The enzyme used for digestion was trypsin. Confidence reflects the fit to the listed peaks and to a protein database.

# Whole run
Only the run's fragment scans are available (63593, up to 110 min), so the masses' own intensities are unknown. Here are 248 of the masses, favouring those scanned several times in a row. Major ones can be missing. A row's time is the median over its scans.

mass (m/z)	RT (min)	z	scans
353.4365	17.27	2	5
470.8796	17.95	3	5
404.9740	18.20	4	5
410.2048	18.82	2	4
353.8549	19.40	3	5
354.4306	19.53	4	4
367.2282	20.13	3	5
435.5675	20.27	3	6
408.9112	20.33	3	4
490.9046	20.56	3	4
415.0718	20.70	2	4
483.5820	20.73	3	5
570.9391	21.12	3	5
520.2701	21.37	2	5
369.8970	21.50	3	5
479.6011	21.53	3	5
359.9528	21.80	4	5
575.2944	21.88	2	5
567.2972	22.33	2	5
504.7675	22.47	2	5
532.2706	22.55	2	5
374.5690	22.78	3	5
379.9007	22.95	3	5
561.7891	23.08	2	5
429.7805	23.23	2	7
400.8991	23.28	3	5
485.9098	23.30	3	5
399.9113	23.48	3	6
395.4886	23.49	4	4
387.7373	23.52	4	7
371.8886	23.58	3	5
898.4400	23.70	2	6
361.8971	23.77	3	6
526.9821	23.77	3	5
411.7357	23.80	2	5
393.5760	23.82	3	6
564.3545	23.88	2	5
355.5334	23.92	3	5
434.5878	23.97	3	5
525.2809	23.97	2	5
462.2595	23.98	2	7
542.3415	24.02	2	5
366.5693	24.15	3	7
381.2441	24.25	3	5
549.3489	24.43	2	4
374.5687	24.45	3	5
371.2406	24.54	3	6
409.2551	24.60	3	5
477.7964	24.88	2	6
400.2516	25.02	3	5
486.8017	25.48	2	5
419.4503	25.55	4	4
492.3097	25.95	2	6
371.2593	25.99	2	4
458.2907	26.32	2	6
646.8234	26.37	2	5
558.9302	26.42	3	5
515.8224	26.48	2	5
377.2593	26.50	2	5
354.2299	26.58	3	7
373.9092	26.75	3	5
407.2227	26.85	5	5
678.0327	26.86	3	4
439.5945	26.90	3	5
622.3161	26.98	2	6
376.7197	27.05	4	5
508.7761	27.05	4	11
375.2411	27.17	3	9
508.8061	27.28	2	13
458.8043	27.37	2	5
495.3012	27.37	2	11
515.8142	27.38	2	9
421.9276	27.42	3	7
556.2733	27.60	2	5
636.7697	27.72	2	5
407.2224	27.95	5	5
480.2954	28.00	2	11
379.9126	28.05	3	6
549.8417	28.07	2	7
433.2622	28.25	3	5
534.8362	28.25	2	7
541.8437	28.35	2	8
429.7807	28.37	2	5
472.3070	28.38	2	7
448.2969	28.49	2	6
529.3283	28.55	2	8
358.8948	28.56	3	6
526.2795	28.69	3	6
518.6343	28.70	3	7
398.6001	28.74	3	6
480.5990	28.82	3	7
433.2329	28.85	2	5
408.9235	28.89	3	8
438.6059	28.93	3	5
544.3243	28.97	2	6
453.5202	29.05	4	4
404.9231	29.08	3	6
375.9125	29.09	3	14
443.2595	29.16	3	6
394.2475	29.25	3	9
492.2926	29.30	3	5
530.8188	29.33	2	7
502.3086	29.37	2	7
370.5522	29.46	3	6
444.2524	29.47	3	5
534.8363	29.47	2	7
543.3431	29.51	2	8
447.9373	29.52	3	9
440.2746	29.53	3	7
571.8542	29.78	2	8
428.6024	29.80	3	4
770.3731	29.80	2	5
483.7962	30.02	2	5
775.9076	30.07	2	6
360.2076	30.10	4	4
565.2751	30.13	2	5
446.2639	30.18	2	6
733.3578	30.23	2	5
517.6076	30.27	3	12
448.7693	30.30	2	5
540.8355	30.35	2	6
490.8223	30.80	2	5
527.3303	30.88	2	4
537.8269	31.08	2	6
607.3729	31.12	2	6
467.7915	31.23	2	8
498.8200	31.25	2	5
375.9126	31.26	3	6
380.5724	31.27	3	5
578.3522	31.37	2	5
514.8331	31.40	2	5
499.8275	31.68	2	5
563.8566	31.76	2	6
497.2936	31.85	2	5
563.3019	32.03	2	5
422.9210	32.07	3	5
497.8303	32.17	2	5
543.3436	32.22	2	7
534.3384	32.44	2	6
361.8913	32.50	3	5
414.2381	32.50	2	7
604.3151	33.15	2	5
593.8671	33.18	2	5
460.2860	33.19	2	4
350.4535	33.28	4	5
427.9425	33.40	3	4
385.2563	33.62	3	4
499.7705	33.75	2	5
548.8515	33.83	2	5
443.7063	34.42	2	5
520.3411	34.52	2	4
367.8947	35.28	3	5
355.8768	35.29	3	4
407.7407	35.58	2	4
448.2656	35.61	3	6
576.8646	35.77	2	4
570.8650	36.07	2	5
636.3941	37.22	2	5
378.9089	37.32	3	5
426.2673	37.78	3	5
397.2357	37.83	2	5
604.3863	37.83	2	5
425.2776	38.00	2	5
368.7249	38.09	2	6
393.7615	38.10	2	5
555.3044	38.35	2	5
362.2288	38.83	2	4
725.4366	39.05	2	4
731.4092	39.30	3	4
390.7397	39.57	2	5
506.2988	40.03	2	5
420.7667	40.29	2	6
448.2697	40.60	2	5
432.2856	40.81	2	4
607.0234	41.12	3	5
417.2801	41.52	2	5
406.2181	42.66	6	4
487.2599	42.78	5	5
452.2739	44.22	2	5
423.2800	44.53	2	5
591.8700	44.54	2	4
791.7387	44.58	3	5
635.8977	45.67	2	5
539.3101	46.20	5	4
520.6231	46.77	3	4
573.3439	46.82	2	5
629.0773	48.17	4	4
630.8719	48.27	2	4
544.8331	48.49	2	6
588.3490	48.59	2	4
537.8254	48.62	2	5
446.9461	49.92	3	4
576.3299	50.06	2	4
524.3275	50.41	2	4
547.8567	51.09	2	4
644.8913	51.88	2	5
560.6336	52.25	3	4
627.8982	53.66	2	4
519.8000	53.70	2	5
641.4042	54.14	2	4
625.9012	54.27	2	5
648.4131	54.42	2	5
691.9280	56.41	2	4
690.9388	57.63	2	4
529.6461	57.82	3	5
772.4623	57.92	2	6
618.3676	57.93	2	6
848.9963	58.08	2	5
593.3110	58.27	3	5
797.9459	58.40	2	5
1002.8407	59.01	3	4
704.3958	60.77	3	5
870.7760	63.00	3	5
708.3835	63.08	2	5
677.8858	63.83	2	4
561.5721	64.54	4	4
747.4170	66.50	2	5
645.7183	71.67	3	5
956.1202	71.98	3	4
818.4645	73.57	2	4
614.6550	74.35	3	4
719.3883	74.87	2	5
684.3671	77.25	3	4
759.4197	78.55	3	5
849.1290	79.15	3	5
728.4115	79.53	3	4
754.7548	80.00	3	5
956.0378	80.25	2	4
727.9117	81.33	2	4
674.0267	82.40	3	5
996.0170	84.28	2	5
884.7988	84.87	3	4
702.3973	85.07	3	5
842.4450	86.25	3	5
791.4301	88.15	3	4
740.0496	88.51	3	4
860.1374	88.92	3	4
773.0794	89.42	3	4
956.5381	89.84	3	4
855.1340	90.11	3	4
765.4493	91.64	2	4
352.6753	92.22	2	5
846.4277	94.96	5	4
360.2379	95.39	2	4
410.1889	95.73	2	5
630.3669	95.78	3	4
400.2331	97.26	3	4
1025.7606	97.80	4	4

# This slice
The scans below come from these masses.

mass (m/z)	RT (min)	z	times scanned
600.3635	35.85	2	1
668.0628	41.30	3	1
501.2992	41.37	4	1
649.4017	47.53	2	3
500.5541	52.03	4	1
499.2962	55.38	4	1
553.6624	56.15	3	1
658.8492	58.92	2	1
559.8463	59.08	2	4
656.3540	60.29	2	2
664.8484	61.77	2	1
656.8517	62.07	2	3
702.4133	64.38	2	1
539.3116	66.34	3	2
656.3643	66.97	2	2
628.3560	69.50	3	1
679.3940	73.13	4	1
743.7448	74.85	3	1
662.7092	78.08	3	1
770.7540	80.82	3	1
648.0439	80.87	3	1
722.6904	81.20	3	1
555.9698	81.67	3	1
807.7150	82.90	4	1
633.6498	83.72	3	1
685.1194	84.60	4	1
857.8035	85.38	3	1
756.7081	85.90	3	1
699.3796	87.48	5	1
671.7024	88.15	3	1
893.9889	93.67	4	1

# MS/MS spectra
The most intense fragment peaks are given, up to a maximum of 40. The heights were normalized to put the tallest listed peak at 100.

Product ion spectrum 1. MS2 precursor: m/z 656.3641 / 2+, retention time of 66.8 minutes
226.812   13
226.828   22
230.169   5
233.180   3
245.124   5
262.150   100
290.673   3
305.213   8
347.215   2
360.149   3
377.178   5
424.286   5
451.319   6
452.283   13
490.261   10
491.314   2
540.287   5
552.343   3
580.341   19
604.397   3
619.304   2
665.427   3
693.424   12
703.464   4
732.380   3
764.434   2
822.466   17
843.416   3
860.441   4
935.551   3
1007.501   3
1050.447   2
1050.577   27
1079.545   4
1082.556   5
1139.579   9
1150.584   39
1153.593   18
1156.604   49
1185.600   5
Identified fragments: 262.150 -> y2, 1050.577 -> b6, 580.341 -> b2, 822.466 -> b4, 452.283 -> b1, 693.424 -> b3, 490.261 -> y4, 305.213 -> whole tag, 424.286 -> a1, 245.124 -> y2-NH3, 377.178 -> y3, 860.441 -> y7, 360.149 -> y3-NH3, 935.551 -> b5, 665.427 -> a3, 552.343 -> a2, 843.416 -> y7-NH3, 732.380 -> y6, 619.304 -> y5
Leading candidate: [TMTpro]-FQIEIDSR (confidence 0.99)

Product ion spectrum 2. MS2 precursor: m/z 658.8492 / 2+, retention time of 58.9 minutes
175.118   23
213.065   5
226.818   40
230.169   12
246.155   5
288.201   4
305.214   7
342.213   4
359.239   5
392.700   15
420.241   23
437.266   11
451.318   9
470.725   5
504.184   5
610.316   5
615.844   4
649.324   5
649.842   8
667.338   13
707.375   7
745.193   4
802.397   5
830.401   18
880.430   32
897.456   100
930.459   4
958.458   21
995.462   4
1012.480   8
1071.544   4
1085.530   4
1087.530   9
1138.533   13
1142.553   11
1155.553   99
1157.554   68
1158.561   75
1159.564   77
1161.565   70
Identified fragments: 897.456 -> y7, 880.430 -> y7-NH3, 175.118 -> y1, 420.241 -> b1, 958.458 -> b5, 830.401 -> b4, 667.338 -> b3, 649.842 -> p-H2O^2, 305.214 -> whole tag, 707.375 -> y6, 610.316 -> b2, 246.155 -> y2, 649.324 -> b3-H2O, 359.239 -> y3, 1071.544 -> b6, 342.213 -> y3-NH3, 930.459 -> a5
Leading candidate: [TMTpro]-DW[Trp->Kynurenin]GYQLAR (confidence 0.90)

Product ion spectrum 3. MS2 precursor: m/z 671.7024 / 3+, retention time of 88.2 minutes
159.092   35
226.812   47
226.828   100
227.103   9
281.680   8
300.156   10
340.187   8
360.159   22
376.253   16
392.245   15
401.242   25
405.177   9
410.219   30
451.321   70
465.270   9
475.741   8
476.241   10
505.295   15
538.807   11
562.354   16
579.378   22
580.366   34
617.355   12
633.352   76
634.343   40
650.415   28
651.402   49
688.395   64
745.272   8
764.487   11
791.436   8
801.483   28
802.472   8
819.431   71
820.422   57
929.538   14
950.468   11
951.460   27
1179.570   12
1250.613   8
Identified fragments: 633.352 -> b3, 819.431 -> b4, 451.321 -> y1, 651.402 -> y3, 159.092 -> imm. W, 580.366 -> y2, 360.159 -> MLD internal, 562.354 -> y2-H2O, 376.253 -> b1, 505.295 -> b2, 764.487 -> y4, 950.468 -> b5, 300.156 -> LDA internal, 791.436 -> a4
Leading candidate: [TMTpro]-AEQWMLDALAQ[Deamidated]K[TMTpro] (confidence 0.55); alternatively [TMTpro]-AEQ[Deamidated]WMLDALAQK[TMTpro] (confidence 0.15); alternatively [TMTpro]-AEQ[Deamidated]WMIDALAQK[TMTpro] (confidence 0.05)

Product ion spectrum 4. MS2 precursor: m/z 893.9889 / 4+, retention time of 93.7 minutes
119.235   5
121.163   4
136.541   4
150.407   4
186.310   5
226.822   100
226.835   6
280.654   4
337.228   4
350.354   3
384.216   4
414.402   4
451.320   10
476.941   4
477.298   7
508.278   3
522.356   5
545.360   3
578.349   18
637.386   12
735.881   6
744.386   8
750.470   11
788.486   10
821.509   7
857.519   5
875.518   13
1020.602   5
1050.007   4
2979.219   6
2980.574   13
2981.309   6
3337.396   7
Identified fragments: 578.349 -> b3, 875.518 -> b6, 637.386 -> y3, 750.470 -> y4, 451.320 -> y1, 788.486 -> b5, 821.509 -> y5, 477.298 -> b2, 1020.602 -> y7, 522.356 -> y2
Leading candidate: [TMTpro]-TATPLSPNSANELGAGIVNAEAAVQAAIDAK[TMTpro] (confidence 0.90)

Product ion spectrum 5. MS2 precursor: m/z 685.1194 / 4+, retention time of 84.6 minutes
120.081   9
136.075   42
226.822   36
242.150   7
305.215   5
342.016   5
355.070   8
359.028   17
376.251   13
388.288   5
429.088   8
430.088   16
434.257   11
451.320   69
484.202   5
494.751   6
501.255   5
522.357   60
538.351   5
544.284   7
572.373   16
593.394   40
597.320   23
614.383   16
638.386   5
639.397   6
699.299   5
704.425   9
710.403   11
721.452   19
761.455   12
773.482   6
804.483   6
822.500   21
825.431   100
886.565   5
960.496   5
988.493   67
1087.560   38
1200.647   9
Identified fragments: 825.431 -> b4, 451.320 -> y1, 988.493 -> b5, 522.357 -> y2, 136.075 -> imm. Y, 593.394 -> y3, 1087.560 -> b6, 597.320 -> b2, 822.500 -> y5, 721.452 -> y4, 710.403 -> b3, 434.257 -> b1, 704.425 -> y4-NH3, 1200.647 -> b7, 242.150 -> LQ internal, 804.483 -> y5-H2O, 960.496 -> a5, 305.215 -> whole tag
Leading candidate: [TMTpro]-EYIDYVLQTSDGNITQAAK[TMTpro] (confidence 0.55); alternatively [TMTpro]-EYIDYVLQSSEGNITQAAK[TMTpro] (confidence 0.30)

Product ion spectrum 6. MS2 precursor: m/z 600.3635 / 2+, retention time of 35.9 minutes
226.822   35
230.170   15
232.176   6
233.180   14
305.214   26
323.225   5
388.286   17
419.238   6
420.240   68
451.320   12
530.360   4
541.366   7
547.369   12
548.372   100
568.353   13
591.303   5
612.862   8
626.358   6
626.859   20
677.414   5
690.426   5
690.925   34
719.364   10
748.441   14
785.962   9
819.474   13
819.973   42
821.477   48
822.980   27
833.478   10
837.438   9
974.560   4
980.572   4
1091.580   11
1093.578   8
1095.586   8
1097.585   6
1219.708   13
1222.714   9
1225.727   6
Identified fragments: -
Leading candidate: no confident match

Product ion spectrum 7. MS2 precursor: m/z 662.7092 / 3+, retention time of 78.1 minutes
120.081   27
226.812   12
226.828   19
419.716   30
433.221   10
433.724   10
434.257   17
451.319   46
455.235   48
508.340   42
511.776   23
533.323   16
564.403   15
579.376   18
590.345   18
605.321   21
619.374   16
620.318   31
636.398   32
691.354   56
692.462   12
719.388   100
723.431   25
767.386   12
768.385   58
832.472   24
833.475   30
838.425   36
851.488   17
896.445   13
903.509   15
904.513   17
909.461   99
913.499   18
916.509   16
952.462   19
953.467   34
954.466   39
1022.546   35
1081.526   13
Identified fragments: 909.461 -> b6, 691.354 -> b4, 451.319 -> y1, 508.340 -> y2, 838.425 -> b5, 1022.546 -> b7, 636.398 -> y4, 620.318 -> b3, 833.475 -> y7-H2O, 120.081 -> imm. F, 723.431 -> y5, 579.376 -> y3, 434.257 -> b1, 851.488 -> y7, 619.374 -> y4-NH3
Leading candidate: [TMTpro]-EGEAFAILGASGAGK[TMTpro] (confidence 0.99)
Another precursor seems to contribute: [TMTpro]-EVGELAQGGAFGSIMGR (3+), giving 533.323 -> b2, 590.345 -> b3, 719.388 -> b4, 767.386 -> y7, 832.472 -> b5, 903.509 -> b6, 952.462 -> y10

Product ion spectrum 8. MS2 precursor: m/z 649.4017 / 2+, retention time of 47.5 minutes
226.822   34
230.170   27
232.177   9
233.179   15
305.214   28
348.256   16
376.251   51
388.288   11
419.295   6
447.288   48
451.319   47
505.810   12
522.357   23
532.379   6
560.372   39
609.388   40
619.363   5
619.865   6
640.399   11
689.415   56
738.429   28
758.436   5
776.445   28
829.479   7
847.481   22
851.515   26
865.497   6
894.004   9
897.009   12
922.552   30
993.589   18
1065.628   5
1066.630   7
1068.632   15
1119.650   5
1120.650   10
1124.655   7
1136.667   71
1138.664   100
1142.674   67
Identified fragments: 689.415 -> b4, 376.251 -> b1, 447.288 -> b2, 451.319 -> y1, 609.388 -> y3, 560.372 -> b3, 922.552 -> y6, 738.429 -> y4, 305.214 -> whole tag, 776.445 -> b5, 851.515 -> y5, 522.357 -> y2, 847.481 -> b6, 348.256 -> a1, 640.399 -> p-H2O^2, 829.479 -> b6-H2O, 532.379 -> a3, 419.295 -> a2, 758.436 -> b5-H2O
Leading candidate: [TMTpro]-AALESAK[TMTpro] (confidence 0.99)

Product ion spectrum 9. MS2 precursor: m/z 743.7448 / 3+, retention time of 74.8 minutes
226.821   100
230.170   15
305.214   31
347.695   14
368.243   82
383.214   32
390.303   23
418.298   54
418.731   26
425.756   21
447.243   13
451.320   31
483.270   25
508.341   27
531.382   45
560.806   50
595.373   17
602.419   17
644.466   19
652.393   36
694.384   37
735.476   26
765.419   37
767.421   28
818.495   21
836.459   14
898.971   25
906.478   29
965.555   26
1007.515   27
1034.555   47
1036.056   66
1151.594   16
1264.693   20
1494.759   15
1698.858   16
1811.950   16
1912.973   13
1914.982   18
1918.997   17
Identified fragments: 765.419 -> b5, 694.384 -> b4, 652.393 -> y4, 451.320 -> y1, 305.214 -> whole tag, 767.421 -> y5, 508.341 -> y2, 1007.515 -> b8, 595.373 -> y3, 836.459 -> b6
Leading candidate: [TMTpro]-NFGAAAGNLVELDGSGK[TMTpro] selected as M+1 (confidence 0.99)

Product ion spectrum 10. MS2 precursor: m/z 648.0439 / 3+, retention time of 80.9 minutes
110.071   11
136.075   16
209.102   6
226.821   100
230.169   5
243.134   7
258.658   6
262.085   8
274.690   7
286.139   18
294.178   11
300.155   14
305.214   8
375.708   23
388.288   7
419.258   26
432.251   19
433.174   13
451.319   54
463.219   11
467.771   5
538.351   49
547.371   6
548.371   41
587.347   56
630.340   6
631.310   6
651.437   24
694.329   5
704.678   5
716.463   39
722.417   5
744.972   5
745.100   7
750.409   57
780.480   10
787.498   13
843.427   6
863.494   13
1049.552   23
Identified fragments: 750.409 -> b4, 587.347 -> b3, 451.319 -> y1, 538.351 -> y2, 419.258 -> b1, 651.437 -> y3, 1049.552 -> b7, 136.075 -> imm. Y, 300.155 -> LAD internal, 863.494 -> b5, 463.219 -> YLAD internal, 780.480 -> y4, 305.214 -> whole tag, 243.134 -> LE internal, 631.310 -> PAYLAD internal, 722.417 -> a4
Leading candidate: [TMTpro]-NPAYLADLELSK[TMTpro] (confidence 0.99)

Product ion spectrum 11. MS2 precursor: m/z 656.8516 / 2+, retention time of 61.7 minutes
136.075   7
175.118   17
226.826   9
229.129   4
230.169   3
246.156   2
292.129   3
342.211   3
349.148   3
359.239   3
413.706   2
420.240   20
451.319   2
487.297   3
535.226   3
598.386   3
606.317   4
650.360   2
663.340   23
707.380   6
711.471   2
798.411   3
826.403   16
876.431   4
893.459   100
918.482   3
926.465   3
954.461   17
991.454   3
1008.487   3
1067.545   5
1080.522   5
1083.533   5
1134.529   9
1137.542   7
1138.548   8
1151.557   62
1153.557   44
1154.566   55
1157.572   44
Compared with scan 2, this peptide measures about 4.00 Da lighter. Recurring here: scan 2's b1, y1, y2, y3 and y6. Moved by the same mass: that scan's b2 to 606.317, b3 to 663.340, b4 to 826.403, b5 to 954.461, b6 to 1067.545.
Identified fragments: 893.459 -> y7, 663.340 -> b3, 420.240 -> b1, 954.461 -> b5, 175.118 -> y1, 826.403 -> b4, 136.075 -> imm. Y, 707.380 -> y6, 1067.545 -> b6, 229.129 -> y2-NH3, 876.431 -> y7-NH3, 606.317 -> b2, 798.411 -> a4, 359.239 -> y3, 926.465 -> a5, 342.211 -> y3-NH3, 349.148 -> GYQ internal, 535.226 -> WGYQ internal, 487.297 -> y4, 292.129 -> YQ internal, 650.360 -> y5, 246.156 -> y2
Leading candidate: [TMTpro]-DWGYQLAR (confidence 0.99)

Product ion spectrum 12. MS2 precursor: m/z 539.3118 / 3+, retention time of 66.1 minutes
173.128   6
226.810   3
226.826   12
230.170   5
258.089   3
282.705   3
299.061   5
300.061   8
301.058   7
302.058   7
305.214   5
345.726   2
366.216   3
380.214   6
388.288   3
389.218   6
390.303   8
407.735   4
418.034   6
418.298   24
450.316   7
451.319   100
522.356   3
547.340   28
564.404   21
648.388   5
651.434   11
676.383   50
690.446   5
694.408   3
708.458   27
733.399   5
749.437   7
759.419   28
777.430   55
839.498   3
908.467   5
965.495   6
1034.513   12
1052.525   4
Identified fragments: 451.319 -> y1, 777.430 -> b4, 676.383 -> b3, 759.419 -> b4-H2O, 547.340 -> b2, 708.458 -> y4, 418.298 -> b1, 564.404 -> y2, 1034.513 -> b7-H2O, 651.434 -> y3, 390.303 -> a1, 749.437 -> a4, 965.495 -> b6, 305.214 -> whole tag, 690.446 -> y4-H2O, 648.388 -> a3, 908.467 -> b5, 1052.525 -> b7, 282.705 -> y2^2, 839.498 -> y5, 345.726 -> y4-H2O^2
Leading candidate: [TMTpro]-IEETMGSIK[TMTpro] (confidence 0.99)

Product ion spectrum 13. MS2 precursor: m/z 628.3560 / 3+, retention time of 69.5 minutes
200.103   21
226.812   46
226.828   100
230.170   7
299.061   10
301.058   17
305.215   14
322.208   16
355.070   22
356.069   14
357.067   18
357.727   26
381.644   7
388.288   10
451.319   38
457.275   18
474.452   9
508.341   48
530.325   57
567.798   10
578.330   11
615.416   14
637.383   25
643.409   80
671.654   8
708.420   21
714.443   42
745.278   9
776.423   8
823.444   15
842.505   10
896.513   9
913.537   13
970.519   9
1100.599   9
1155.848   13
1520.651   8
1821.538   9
Identified fragments: 643.409 -> b4, 530.325 -> b3, 508.341 -> y2, 714.443 -> b5, 451.319 -> y1, 637.383 -> y3, 200.103 -> AQ internal, 708.420 -> y4, 823.444 -> y5, 615.416 -> a4, 305.215 -> whole tag, 913.537 -> b7, 842.505 -> b6, 970.519 -> y6, 896.513 -> b7-NH3
Leading candidate: [TMTpro]-GPAIAQAFDAEGK[TMTpro] (confidence 0.99)

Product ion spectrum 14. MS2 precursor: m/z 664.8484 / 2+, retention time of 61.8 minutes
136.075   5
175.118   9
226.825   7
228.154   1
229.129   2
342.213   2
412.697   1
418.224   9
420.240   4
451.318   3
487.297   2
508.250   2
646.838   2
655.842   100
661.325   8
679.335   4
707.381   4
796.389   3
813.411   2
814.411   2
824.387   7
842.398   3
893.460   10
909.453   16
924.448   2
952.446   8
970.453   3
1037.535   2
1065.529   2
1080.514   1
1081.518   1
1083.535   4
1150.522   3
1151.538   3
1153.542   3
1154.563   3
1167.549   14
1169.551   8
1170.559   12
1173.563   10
Against scan 11, the neutral mass is about 15.99 Da heavier. Recurring here: scan 11's b1, y1, y4 and y6. Moved by the same mass: that scan's b3 to 679.335, b4 to 842.398, b5 to 970.453, b6 to 1083.535, y7 to 909.453.
Identified fragments: 655.842 -> p-H2O^2, 909.453 -> y7, 175.118 -> y1, 661.325 -> b3-H2O, 952.446 -> b5-H2O, 824.387 -> b4-H2O, 136.075 -> imm. Y, 679.335 -> b3, 420.240 -> b1, 707.381 -> y6, 1083.535 -> b6, 970.453 -> b5, 842.398 -> b4, 1065.529 -> b6-H2O, 229.129 -> y2-NH3, 342.213 -> y3-NH3, 487.297 -> y4
Leading candidate: [TMTpro]-DW[Oxidation]GYQLAR (confidence 0.90)

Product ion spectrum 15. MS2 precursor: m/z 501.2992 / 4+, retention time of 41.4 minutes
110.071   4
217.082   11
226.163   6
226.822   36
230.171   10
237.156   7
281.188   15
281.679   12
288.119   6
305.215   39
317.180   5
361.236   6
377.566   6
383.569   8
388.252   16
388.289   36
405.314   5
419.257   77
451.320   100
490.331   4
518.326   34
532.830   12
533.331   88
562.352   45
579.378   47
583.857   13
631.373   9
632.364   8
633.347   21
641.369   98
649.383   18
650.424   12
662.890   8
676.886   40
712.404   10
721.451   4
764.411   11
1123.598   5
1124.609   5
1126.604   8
Identified fragments: 451.320 -> y1, 641.369 -> b6^2, 533.331 -> b4^2, 419.257 -> b1, 579.378 -> y2, 562.352 -> y2-NH3, 676.886 -> b7^2, 305.215 -> whole tag, 518.326 -> b2, 633.347 -> b3, 649.383 -> DK[TMTpro]T internal, 583.857 -> b5^2, 281.679 -> y2-NH3^2, 764.411 -> DK[TMTpro]TD internal, 217.082 -> TD internal, 712.404 -> b8^2, 631.373 -> DK[TMTpro]T-H2O internal, 632.364 -> b6-H2O^2, 288.119 -> TDA internal, 226.163 -> y1^2, 490.331 -> a2, 721.451 -> y4
Leading candidate: [TMTpro]-NVDK[TMTpro]TDAAQK[TMTpro] (confidence 0.99)

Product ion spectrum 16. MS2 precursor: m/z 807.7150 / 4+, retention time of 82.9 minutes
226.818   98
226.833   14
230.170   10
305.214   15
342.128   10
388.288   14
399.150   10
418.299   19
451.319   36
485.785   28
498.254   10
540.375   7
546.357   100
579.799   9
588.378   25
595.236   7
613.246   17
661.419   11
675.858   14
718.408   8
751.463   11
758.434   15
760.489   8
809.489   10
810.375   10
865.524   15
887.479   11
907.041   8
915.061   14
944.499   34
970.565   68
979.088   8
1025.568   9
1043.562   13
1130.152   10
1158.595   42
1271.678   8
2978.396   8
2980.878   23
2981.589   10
Identified fragments: 546.357 -> b2, 970.565 -> y6, 1158.595 -> b8, 451.319 -> y1, 944.499 -> b6, 485.785 -> y6^2, 588.378 -> y2, 418.299 -> b1, 613.246 -> PDEGVD internal, 758.434 -> b4, 865.524 -> y10^2, 305.214 -> whole tag, 915.061 -> y11^2, 1043.562 -> b7, 661.419 -> LN[Deamidated]K[TMTpro] internal, 751.463 -> y8^2, 887.479 -> b5, 399.150 -> PDEG internal, 342.128 -> PDE internal, 979.088 -> y12^2, 1271.678 -> b9, 760.489 -> VLN[Deamidated]K[TMTpro] internal
Leading candidate: [TMTpro]-LQPDEGVDIQVLN[Deamidated]K[TMTpro]VPGLDHK[TMTpro] (confidence 0.98)

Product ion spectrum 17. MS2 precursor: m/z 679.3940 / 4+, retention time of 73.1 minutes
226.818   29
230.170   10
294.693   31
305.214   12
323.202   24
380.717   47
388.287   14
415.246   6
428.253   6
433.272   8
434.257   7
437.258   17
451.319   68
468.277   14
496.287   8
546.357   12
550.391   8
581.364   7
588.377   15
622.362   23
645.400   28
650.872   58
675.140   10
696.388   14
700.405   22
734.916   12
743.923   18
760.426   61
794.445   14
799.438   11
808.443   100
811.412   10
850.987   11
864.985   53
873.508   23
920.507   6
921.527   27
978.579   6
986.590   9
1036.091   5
Identified fragments: 808.443 -> b9^2, 451.319 -> y1, 760.426 -> y4, 650.872 -> b6^2, 864.985 -> b10^2, 380.717 -> y4^2, 294.693 -> y2^2, 645.400 -> y3, 921.527 -> b11^2, 323.202 -> y3^2, 873.508 -> y5, 622.362 -> b5^2, 700.405 -> b7^2, 743.923 -> b8^2, 437.258 -> y5^2, 588.377 -> y2, 696.388 -> b3, 468.277 -> b1, 305.214 -> whole tag, 734.916 -> b8-H2O^2, 799.438 -> b9-H2O^2, 811.412 -> b4, 675.140 -> p-NH3^4, 986.590 -> y6, 581.364 -> b2
Leading candidate: [TMTpro]-YLDDK[TMTpro]GVSEILIN[Deamidated]GHK[TMTpro] (confidence 0.99)

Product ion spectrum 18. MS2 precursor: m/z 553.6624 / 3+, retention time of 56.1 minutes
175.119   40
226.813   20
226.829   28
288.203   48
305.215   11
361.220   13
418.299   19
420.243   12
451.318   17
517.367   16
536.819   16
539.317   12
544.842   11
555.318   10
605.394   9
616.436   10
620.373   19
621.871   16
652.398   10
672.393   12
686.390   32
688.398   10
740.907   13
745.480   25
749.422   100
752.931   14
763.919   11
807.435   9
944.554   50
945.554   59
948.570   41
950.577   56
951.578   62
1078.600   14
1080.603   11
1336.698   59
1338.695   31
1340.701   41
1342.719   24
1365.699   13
Identified fragments: 288.203 -> y2, 175.119 -> y1, 686.390 -> b7^2, 620.373 -> y8^2, 536.819 -> b4^2, 621.871 -> b6^2, 420.243 -> b1, 305.215 -> whole tag, 807.435 -> y7
Leading candidate: [TMTpro]-DK[TMTpro]YGIGELR (confidence 0.99)
Another precursor seems to contribute: [TMTpro]-IVVEVSR (2+), giving 361.220 -> y3, 517.367 -> b2, 616.436 -> b3, 688.398 -> y6, 745.480 -> b4

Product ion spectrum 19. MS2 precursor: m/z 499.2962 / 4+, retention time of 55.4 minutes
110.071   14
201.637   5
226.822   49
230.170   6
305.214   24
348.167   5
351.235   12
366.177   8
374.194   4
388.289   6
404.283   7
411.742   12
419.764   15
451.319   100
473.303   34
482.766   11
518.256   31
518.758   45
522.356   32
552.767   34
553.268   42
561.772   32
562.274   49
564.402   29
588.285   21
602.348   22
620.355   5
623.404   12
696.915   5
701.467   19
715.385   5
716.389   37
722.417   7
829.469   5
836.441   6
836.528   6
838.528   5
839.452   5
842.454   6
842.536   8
Identified fragments: 451.319 -> y1, 716.389 -> b4, 473.303 -> b2, 564.402 -> y2, 305.214 -> whole tag, 602.348 -> b3, 701.467 -> y3, 419.764 -> y4^2, 110.071 -> imm. H, 351.235 -> y3^2, 366.177 -> EVH internal, 838.528 -> y4, 829.469 -> b5, 348.167 -> EVH-H2O internal, 696.915 -> y9^2, 374.194 -> VHH internal
Leading candidate: [TMTpro]-PAENIVEVHHLK[TMTpro] (confidence 0.99)

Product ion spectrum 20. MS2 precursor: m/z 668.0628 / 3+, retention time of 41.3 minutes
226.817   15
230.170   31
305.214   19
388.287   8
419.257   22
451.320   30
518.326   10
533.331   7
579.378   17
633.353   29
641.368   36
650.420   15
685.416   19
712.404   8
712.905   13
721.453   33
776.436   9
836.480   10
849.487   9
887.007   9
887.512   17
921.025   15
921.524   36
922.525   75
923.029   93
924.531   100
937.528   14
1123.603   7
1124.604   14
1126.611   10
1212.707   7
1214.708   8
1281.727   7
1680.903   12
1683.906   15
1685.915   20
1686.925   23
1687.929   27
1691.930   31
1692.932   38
Same neutral mass as scan 15, in a different charge state and at about the same time. Recurring here: that scan's b2, b3, b4^2, b6^2, b8^2, y1, y2 and y4.
Identified fragments: 641.368 -> b6^2, 721.453 -> y4, 451.320 -> y1, 633.353 -> b3, 419.257 -> b1, 685.416 -> y7^2, 305.214 -> whole tag, 579.378 -> y2, 650.420 -> y3, 937.528 -> y6, 712.905 -> b8^2+i, 518.326 -> b2, 836.480 -> y5, 776.436 -> b9^2, 712.404 -> b8^2, 533.331 -> b4^2, 1281.727 -> b6
Leading candidate: [TMTpro]-NVDK[TMTpro]TDAAQK[TMTpro] (confidence 0.99)

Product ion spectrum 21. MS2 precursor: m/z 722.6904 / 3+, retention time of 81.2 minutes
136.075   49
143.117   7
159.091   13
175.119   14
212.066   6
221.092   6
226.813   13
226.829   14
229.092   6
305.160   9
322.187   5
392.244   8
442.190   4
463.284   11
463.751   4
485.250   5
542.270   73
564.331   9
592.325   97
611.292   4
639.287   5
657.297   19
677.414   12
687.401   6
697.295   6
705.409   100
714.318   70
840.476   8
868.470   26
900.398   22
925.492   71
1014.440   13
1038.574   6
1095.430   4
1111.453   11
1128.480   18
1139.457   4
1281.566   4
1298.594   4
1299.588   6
Identified fragments: 705.409 -> b4, 592.325 -> b3, 542.270 -> y4, 925.492 -> b6, 714.318 -> y6, 136.075 -> imm. Y, 868.470 -> b5, 900.398 -> y7, 657.297 -> y5, 1128.480 -> y9, 175.119 -> y1, 1014.440 -> y8, 159.091 -> imm. W, 677.414 -> a4, 1111.453 -> y9-NH3, 463.284 -> b2, 564.331 -> a3, 305.160 -> y2-NH3, 392.244 -> b1, 840.476 -> a5, 687.401 -> b4-H2O, 1299.588 -> y11+i, 1038.574 -> b7, 229.092 -> NN internal, 697.295 -> y6-NH3, 221.092 -> YG internal, 485.250 -> y3, 322.187 -> y2, 1298.594 -> y11, 442.190 -> y7-NH3^2, 1281.566 -> y11-NH3
Leading candidate: [TMTpro]-SAELYGINNWGN[Deamidated]GYFR (confidence 0.99)

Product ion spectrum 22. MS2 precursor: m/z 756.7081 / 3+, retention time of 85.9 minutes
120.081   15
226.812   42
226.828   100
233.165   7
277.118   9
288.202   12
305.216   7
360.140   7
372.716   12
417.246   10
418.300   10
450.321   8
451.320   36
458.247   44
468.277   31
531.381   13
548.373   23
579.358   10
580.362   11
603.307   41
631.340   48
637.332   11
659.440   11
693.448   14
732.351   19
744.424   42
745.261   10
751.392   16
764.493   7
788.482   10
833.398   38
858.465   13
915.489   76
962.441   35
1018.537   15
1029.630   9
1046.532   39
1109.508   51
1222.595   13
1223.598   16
Identified fragments: 915.489 -> b5, 1109.508 -> y9, 631.340 -> b2, 744.424 -> b3, 603.307 -> y5, 1046.532 -> b6, 833.398 -> y7, 962.441 -> y8, 468.277 -> b1, 732.351 -> y6, 1223.598 -> y10+i, 120.081 -> imm. F, 1018.537 -> a6, 1222.595 -> y10, 858.465 -> b4, 288.202 -> y2, 417.246 -> y3, 277.118 -> FE internal, 305.216 -> whole tag, 360.140 -> ETE internal
Leading candidate: [TMTpro]-YYLNGMLFETEGEELR (confidence 0.99)

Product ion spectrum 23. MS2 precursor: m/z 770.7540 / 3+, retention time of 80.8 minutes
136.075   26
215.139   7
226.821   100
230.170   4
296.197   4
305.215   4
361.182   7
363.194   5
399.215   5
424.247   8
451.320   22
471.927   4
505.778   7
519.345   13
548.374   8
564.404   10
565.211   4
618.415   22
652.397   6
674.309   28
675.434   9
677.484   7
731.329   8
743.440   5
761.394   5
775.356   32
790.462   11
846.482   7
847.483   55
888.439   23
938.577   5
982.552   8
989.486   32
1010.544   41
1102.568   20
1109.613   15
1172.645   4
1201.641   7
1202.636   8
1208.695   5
Identified fragments: 847.483 -> b6, 1010.544 -> b7, 775.356 -> y7, 989.486 -> y9, 674.309 -> y6, 136.075 -> imm. Y, 888.439 -> y8, 618.415 -> b3, 1102.568 -> y10, 1109.613 -> b8, 519.345 -> b2, 790.462 -> b5, 675.434 -> b4, 1202.636 -> y11+i, 982.552 -> a7, 1201.641 -> y11, 361.182 -> y3, 215.139 -> IT internal, 305.215 -> whole tag
Leading candidate: [TMTpro]-TLVGN[Deamidated]GYVVITITPSEGER (confidence 0.99)

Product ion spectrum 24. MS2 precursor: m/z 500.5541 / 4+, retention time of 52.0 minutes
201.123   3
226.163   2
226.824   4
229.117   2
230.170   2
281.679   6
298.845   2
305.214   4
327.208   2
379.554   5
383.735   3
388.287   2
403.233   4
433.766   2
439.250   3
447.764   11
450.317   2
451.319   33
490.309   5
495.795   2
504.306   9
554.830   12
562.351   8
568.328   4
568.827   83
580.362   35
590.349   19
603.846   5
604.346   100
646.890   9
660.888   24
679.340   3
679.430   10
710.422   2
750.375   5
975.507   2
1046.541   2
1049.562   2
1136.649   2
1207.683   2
Identified fragments: 604.346 -> b8^2, 568.827 -> b7^2, 580.362 -> y2, 451.319 -> y1, 660.888 -> b9^2, 447.764 -> b5^2, 679.430 -> y3, 504.306 -> b6^2, 562.351 -> y2-H2O, 281.679 -> y2-H2O^2, 379.554 -> b7^3, 305.214 -> whole tag, 403.233 -> b8^3, 383.735 -> b4^2, 439.250 -> b5-NH3^2, 201.123 -> VE-CO internal, 1207.683 -> b8, 298.845 -> b5^3, 710.422 -> b10^2, 226.163 -> y1^2, 495.795 -> b6-NH3^2, 229.117 -> VE internal, 1136.649 -> b7
Leading candidate: [TMTpro]-ARPHQLEAIVEK[TMTpro] (confidence 0.99)

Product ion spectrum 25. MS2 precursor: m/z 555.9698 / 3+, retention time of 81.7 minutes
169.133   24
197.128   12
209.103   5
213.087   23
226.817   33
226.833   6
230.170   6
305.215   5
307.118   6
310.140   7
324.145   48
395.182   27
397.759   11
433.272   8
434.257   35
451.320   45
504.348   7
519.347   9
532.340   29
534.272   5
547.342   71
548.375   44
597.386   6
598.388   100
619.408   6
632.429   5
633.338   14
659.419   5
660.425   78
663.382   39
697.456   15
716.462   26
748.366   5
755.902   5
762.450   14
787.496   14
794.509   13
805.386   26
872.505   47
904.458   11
Identified fragments: 663.382 -> b4, 532.340 -> b3, 805.386 -> y7, 633.338 -> y5, 762.450 -> b5, 904.458 -> y8, 433.272 -> b2, 504.348 -> a3, 748.366 -> y6, 305.215 -> whole tag, 534.272 -> y4
Leading candidate: [TMTpro]-AGVMVVGDVMLDR (confidence 0.99)
Another precursor seems to contribute: [TMTpro]-EIIPDPVFK[TMTpro] (3+), giving 451.320 -> y1, 547.342 -> b2, 598.388 -> y2, 660.425 -> b3, 697.456 -> y3, 794.509 -> y4, 872.505 -> b5

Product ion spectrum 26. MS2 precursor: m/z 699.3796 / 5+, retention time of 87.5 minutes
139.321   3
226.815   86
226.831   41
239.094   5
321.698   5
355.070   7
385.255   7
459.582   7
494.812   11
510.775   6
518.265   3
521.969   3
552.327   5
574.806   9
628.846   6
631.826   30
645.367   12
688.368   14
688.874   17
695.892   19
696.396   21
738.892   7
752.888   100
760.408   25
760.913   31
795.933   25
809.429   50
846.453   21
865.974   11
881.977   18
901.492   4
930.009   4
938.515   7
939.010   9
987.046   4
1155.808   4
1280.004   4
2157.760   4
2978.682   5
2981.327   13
Identified fragments: 752.888 -> b10^2, 809.429 -> b11^2, 760.913 -> y10^2+i, 631.826 -> b8^2, 760.408 -> y10^2, 795.933 -> y11^2, 696.396 -> y9^2+i, 846.453 -> y12^2, 695.892 -> y9^2, 881.977 -> y13^2, 688.874 -> b9^2+i, 688.368 -> b9^2, 645.367 -> y8^2, 865.974 -> b12^2, 494.812 -> y6^2, 939.010 -> y14^2+i, 574.806 -> b7^2, 385.255 -> y3, 938.515 -> y14^2, 510.775 -> b6^2, 552.327 -> y7^2, 930.009 -> y14-NH3^2, 901.492 -> b13^2
Leading candidate: [TMTpro]-IADRMEQNLELLATAETWDNGK[TMTpro]PIR (confidence 0.99)

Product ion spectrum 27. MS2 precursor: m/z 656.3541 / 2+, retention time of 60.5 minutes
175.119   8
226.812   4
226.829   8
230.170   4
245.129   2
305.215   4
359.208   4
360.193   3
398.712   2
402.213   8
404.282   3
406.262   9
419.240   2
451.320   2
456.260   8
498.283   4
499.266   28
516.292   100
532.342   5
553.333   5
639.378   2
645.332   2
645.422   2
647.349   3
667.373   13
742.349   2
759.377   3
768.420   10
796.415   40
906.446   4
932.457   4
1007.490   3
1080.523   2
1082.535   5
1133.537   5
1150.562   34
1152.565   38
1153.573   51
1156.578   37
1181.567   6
Identified fragments: 516.292 -> y4, 796.415 -> b4, 499.266 -> y4-NH3, 667.373 -> b3, 768.420 -> a4, 406.262 -> b1, 175.119 -> y1, 402.213 -> y3-NH3, 553.333 -> b2, 906.446 -> y7, 305.215 -> whole tag, 498.283 -> y4-H2O, 759.377 -> y6, 647.349 -> p-H2O^2, 742.349 -> y6-NH3, 245.129 -> PF internal, 419.240 -> y3, 639.378 -> a3, 645.332 -> y5
Leading candidate: [TMTpro]-TFNEPPFR (confidence 0.99)

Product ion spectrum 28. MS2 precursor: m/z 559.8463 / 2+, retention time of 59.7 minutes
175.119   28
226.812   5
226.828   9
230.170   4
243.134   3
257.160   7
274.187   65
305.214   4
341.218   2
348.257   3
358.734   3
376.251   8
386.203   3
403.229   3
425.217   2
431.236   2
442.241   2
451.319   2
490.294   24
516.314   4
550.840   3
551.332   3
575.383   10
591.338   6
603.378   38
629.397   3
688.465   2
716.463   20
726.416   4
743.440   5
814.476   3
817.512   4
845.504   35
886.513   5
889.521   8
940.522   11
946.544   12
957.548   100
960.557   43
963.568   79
Identified fragments: 274.187 -> y2, 603.378 -> b3, 845.504 -> b5, 175.119 -> y1, 490.294 -> b2, 716.463 -> b4, 575.383 -> a3, 376.251 -> b1, 257.160 -> y2-NH3, 743.440 -> y6, 726.416 -> y6-NH3, 817.512 -> a5, 516.314 -> y4, 305.214 -> whole tag, 403.229 -> y3, 550.840 -> p-H2O^2, 629.397 -> y5, 243.134 -> LE internal, 551.332 -> p-NH3^2, 348.257 -> a1, 386.203 -> y3-NH3, 341.218 -> NIL internal, 688.465 -> a4
Leading candidate: [TMTpro]-ANILEVR (confidence 0.99)

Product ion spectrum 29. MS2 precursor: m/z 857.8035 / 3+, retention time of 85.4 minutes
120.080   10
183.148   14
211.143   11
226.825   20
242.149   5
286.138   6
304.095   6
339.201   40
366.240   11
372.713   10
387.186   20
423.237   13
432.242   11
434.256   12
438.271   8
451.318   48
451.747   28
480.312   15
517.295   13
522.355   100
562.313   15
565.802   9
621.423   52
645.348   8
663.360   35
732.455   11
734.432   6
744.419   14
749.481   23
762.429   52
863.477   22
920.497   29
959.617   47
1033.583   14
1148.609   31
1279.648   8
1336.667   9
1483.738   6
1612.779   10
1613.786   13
Identified fragments: 522.355 -> y2, 621.423 -> y3, 762.429 -> b5, 451.318 -> y1, 959.617 -> y6, 339.201 -> PLQ internal, 663.360 -> b4, 1148.609 -> b9, 920.497 -> b7, 749.481 -> y4, 863.477 -> b6, 387.186 -> TGLD internal, 562.313 -> b3, 480.312 -> y6^2, 1033.583 -> b8, 744.419 -> b5-H2O, 183.148 -> PL-CO internal, 1613.786 -> b13+i, 434.256 -> b1, 211.143 -> PL internal, 732.455 -> y4-NH3, 120.080 -> imm. F, 1612.779 -> b13, 1336.667 -> b11, 645.348 -> b4-H2O, 1279.648 -> b10, 438.271 -> PLQV internal, 304.095 -> DMG internal, 286.138 -> GLD internal, 1483.738 -> b12, 734.432 -> a5, 242.149 -> LQ internal
Leading candidate: [TMTpro]-EGATVTGLDMGFEPLQVAK[TMTpro] (confidence 0.99)

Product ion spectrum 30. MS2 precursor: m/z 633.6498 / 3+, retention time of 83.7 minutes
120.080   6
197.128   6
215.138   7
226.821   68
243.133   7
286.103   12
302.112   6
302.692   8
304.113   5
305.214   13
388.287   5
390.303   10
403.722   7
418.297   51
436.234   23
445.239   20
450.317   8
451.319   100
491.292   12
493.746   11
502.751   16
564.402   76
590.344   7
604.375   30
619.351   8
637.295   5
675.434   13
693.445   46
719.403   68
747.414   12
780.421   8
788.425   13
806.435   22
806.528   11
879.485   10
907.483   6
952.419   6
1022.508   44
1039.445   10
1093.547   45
Identified fragments: 719.403 -> a3, 305.214 -> whole tag, 491.292 -> b1, 747.414 -> b3, 1039.445 -> y8, 619.351 -> b2, 120.080 -> imm. F, 952.419 -> y7, 637.295 -> y5
Leading candidate: [TMTpro]-WQQISWEEAFDR (confidence 0.99)
Another precursor seems to contribute: [TMTpro]-IWDSTDALELK[TMTpro] (3+), giving 451.319 -> y1, 564.402 -> y2, 604.375 -> b2, 693.445 -> y3, 806.435 -> b4, 806.528 -> y4, 907.483 -> b5, 1022.508 -> b6, 1093.547 -> b7

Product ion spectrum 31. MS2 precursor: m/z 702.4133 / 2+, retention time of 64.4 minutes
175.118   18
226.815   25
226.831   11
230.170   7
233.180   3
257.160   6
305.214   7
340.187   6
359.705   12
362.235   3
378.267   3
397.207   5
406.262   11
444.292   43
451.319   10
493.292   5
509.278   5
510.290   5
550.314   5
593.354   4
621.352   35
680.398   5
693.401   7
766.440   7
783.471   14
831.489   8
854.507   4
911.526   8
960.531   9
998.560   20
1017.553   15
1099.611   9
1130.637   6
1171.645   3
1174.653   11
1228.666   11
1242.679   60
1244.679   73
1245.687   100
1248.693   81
Identified fragments: 444.292 -> y4, 621.352 -> b4, 998.560 -> y10, 175.118 -> y1, 1017.553 -> b8, 783.471 -> y7, 406.262 -> b1, 960.531 -> b7, 911.526 -> y9, 831.489 -> b6, 305.214 -> whole tag, 693.401 -> p-H2O^2, 766.440 -> y7-NH3, 1130.637 -> b9, 257.160 -> y2-NH3, 340.187 -> PLE internal, 550.314 -> b3, 510.290 -> PLEGL internal, 397.207 -> PLEG internal, 493.292 -> b2, 854.507 -> y8, 593.354 -> a4, 378.267 -> a1
Leading candidate: [TMTpro]-TSGAPLEGLVR (confidence 0.99)

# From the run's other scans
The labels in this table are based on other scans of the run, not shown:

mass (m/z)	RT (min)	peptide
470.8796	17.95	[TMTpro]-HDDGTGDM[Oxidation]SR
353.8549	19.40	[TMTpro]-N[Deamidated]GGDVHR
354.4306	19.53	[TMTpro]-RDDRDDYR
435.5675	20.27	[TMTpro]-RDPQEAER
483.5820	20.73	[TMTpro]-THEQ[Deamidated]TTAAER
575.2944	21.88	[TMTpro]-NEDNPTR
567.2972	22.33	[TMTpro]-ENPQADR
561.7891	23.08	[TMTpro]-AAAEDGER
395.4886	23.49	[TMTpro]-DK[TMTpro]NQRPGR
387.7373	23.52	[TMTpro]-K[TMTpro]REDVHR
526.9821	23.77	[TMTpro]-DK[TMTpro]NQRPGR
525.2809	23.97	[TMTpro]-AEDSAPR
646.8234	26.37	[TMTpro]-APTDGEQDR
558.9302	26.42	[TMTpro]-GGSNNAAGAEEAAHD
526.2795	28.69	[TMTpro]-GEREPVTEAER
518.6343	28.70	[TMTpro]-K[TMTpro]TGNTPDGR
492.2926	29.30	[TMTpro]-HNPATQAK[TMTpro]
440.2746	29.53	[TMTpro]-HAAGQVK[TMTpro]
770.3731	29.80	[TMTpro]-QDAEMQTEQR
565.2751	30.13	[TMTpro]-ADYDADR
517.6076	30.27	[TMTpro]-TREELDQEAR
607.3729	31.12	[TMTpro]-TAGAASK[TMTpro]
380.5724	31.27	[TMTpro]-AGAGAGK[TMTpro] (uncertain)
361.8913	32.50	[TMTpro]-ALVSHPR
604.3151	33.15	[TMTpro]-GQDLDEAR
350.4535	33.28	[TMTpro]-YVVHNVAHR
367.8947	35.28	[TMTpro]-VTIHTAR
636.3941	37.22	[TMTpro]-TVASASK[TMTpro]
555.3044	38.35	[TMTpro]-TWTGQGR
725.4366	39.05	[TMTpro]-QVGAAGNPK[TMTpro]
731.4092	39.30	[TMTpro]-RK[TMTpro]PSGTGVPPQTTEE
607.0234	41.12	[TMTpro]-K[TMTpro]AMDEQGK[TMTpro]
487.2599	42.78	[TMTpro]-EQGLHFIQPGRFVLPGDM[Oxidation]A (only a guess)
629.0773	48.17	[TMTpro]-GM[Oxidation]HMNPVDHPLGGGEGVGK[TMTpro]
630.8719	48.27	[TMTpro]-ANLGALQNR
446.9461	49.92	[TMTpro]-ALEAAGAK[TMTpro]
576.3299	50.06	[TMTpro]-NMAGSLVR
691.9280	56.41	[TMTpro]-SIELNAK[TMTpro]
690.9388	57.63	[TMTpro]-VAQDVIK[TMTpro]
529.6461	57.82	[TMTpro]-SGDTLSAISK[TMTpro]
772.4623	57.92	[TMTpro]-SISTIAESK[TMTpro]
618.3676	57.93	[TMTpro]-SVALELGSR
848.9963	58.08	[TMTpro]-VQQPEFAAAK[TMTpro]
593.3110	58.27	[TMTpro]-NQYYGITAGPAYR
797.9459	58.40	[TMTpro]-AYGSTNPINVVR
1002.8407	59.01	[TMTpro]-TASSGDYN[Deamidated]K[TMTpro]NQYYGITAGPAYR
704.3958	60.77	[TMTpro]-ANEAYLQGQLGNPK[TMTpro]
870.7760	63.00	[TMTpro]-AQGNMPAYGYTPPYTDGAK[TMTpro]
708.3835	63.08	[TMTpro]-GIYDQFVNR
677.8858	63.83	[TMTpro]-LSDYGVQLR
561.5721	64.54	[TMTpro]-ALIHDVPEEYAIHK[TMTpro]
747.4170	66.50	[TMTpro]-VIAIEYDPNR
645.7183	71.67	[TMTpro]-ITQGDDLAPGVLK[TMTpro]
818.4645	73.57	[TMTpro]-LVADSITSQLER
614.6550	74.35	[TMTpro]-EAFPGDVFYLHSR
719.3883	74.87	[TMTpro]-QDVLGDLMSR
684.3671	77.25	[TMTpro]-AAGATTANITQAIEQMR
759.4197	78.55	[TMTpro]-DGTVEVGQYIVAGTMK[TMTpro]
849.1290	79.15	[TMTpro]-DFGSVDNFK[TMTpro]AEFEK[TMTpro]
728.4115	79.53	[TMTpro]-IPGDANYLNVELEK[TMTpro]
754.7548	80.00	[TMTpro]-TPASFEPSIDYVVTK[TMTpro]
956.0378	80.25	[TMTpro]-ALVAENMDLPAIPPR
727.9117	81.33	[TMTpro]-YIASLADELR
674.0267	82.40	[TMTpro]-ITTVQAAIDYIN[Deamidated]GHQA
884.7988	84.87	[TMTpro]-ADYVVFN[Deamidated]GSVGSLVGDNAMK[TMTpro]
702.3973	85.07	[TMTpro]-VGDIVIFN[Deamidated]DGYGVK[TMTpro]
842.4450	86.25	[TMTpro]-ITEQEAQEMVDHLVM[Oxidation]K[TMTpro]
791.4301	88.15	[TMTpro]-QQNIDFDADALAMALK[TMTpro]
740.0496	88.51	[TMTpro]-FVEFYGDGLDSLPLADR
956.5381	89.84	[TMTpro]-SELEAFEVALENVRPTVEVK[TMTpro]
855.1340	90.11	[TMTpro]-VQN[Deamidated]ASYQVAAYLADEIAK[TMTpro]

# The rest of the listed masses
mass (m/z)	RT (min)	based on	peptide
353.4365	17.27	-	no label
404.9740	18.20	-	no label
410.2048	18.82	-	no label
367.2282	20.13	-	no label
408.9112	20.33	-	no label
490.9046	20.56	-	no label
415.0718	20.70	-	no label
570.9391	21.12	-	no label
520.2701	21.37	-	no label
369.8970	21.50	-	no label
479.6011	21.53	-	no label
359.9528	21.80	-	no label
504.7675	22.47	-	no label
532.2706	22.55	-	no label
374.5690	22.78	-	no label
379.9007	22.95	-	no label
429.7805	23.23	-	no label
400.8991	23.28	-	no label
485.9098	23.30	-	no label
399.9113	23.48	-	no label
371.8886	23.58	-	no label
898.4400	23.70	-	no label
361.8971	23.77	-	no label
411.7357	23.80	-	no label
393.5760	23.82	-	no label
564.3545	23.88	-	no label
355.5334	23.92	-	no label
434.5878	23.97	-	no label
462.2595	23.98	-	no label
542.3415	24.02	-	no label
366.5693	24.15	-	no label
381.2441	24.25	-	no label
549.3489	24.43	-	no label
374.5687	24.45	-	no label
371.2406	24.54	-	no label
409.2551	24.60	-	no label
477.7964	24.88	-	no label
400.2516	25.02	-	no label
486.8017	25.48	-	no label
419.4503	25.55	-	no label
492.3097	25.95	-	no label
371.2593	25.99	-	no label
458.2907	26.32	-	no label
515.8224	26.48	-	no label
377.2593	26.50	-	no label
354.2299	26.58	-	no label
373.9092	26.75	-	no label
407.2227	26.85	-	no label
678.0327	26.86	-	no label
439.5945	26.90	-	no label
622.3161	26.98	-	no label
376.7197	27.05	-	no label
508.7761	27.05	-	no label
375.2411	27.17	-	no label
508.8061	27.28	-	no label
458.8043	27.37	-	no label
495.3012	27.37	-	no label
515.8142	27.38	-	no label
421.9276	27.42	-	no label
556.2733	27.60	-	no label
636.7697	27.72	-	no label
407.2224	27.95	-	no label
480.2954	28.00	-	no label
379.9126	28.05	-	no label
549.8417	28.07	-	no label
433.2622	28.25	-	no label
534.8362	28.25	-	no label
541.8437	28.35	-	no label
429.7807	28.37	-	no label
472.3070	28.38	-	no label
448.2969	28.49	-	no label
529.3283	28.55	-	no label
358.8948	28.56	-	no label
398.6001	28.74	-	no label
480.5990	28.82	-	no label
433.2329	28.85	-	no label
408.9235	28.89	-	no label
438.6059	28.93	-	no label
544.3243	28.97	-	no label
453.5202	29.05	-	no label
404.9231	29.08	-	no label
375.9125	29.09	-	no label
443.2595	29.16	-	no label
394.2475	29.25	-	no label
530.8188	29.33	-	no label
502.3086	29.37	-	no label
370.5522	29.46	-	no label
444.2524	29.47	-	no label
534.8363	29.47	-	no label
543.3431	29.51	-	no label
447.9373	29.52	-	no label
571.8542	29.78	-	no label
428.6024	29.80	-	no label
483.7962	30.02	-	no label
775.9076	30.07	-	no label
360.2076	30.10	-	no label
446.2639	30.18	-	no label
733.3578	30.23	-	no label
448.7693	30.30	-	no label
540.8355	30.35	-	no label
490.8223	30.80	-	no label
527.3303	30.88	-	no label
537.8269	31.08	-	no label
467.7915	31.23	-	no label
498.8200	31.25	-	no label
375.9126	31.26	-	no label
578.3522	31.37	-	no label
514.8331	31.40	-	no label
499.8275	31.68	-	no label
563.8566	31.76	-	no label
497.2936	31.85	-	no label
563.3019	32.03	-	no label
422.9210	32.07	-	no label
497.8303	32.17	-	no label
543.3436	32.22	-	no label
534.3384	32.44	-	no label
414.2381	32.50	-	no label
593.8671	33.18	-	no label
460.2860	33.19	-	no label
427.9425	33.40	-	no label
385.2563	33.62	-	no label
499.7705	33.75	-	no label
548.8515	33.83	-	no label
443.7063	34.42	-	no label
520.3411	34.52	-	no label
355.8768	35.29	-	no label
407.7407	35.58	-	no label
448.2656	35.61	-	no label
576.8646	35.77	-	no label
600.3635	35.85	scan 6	no label
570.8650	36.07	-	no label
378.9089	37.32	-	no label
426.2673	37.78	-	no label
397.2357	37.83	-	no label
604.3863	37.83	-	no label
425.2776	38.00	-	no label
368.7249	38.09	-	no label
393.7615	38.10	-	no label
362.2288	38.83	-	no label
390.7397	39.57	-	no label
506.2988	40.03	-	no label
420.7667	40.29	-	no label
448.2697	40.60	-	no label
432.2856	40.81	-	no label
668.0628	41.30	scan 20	[TMTpro]-NVDK[TMTpro]TDAAQK[TMTpro]
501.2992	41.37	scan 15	[TMTpro]-NVDK[TMTpro]TDAAQK[TMTpro]
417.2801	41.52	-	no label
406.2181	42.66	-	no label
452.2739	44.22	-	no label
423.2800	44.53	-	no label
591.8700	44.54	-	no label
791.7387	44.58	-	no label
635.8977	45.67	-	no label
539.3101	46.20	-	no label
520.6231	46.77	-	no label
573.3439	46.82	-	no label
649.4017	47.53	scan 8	[TMTpro]-AALESAK[TMTpro]
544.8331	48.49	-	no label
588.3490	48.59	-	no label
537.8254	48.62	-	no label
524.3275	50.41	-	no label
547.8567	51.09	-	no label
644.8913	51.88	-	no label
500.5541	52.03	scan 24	[TMTpro]-ARPHQLEAIVEK[TMTpro]
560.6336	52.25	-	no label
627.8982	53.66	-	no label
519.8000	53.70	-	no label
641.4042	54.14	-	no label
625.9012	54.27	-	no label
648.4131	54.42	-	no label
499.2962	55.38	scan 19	[TMTpro]-PAENIVEVHHLK[TMTpro]
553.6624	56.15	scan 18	[TMTpro]-DK[TMTpro]YGIGELR
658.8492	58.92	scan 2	[TMTpro]-DW[Trp->Kynurenin]GYQLAR
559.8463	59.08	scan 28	[TMTpro]-ANILEVR
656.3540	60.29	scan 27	[TMTpro]-TFNEPPFR
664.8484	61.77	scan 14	[TMTpro]-DW[Oxidation]GYQLAR
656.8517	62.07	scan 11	[TMTpro]-DWGYQLAR
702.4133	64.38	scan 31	[TMTpro]-TSGAPLEGLVR
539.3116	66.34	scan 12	[TMTpro]-IEETMGSIK[TMTpro]
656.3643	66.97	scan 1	[TMTpro]-FQIEIDSR
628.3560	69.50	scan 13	[TMTpro]-GPAIAQAFDAEGK[TMTpro]
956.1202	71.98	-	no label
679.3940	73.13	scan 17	[TMTpro]-YLDDK[TMTpro]GVSEILIN[Deamidated]GHK[TMTpro]
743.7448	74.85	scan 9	[TMTpro]-NFGAAAGNLVELDGSGK[TMTpro] selected as M+1
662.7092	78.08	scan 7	[TMTpro]-EGEAFAILGASGAGK[TMTpro]
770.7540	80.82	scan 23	[TMTpro]-TLVGN[Deamidated]GYVVITITPSEGER
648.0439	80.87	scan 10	[TMTpro]-NPAYLADLELSK[TMTpro]
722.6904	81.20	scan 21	[TMTpro]-SAELYGINNWGN[Deamidated]GYFR
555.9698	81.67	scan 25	[TMTpro]-AGVMVVGDVMLDR
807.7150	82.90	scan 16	[TMTpro]-LQPDEGVDIQVLN[Deamidated]K[TMTpro]VPGLDHK[TMTpro]
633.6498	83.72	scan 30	[TMTpro]-WQQISWEEAFDR
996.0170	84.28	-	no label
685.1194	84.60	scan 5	[TMTpro]-EYIDYVLQTSDGNITQAAK[TMTpro] (uncertain)
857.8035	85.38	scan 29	[TMTpro]-EGATVTGLDMGFEPLQVAK[TMTpro]
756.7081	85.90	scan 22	[TMTpro]-YYLNGMLFETEGEELR
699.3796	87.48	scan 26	[TMTpro]-IADRMEQNLELLATAETWDNGK[TMTpro]PIR
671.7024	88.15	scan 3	[TMTpro]-AEQWMLDALAQ[Deamidated]K[TMTpro] (uncertain)
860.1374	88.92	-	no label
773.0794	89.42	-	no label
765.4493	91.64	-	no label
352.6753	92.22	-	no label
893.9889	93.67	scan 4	[TMTpro]-TATPLSPNSANELGAGIVNAEAAVQAAIDAK[TMTpro]
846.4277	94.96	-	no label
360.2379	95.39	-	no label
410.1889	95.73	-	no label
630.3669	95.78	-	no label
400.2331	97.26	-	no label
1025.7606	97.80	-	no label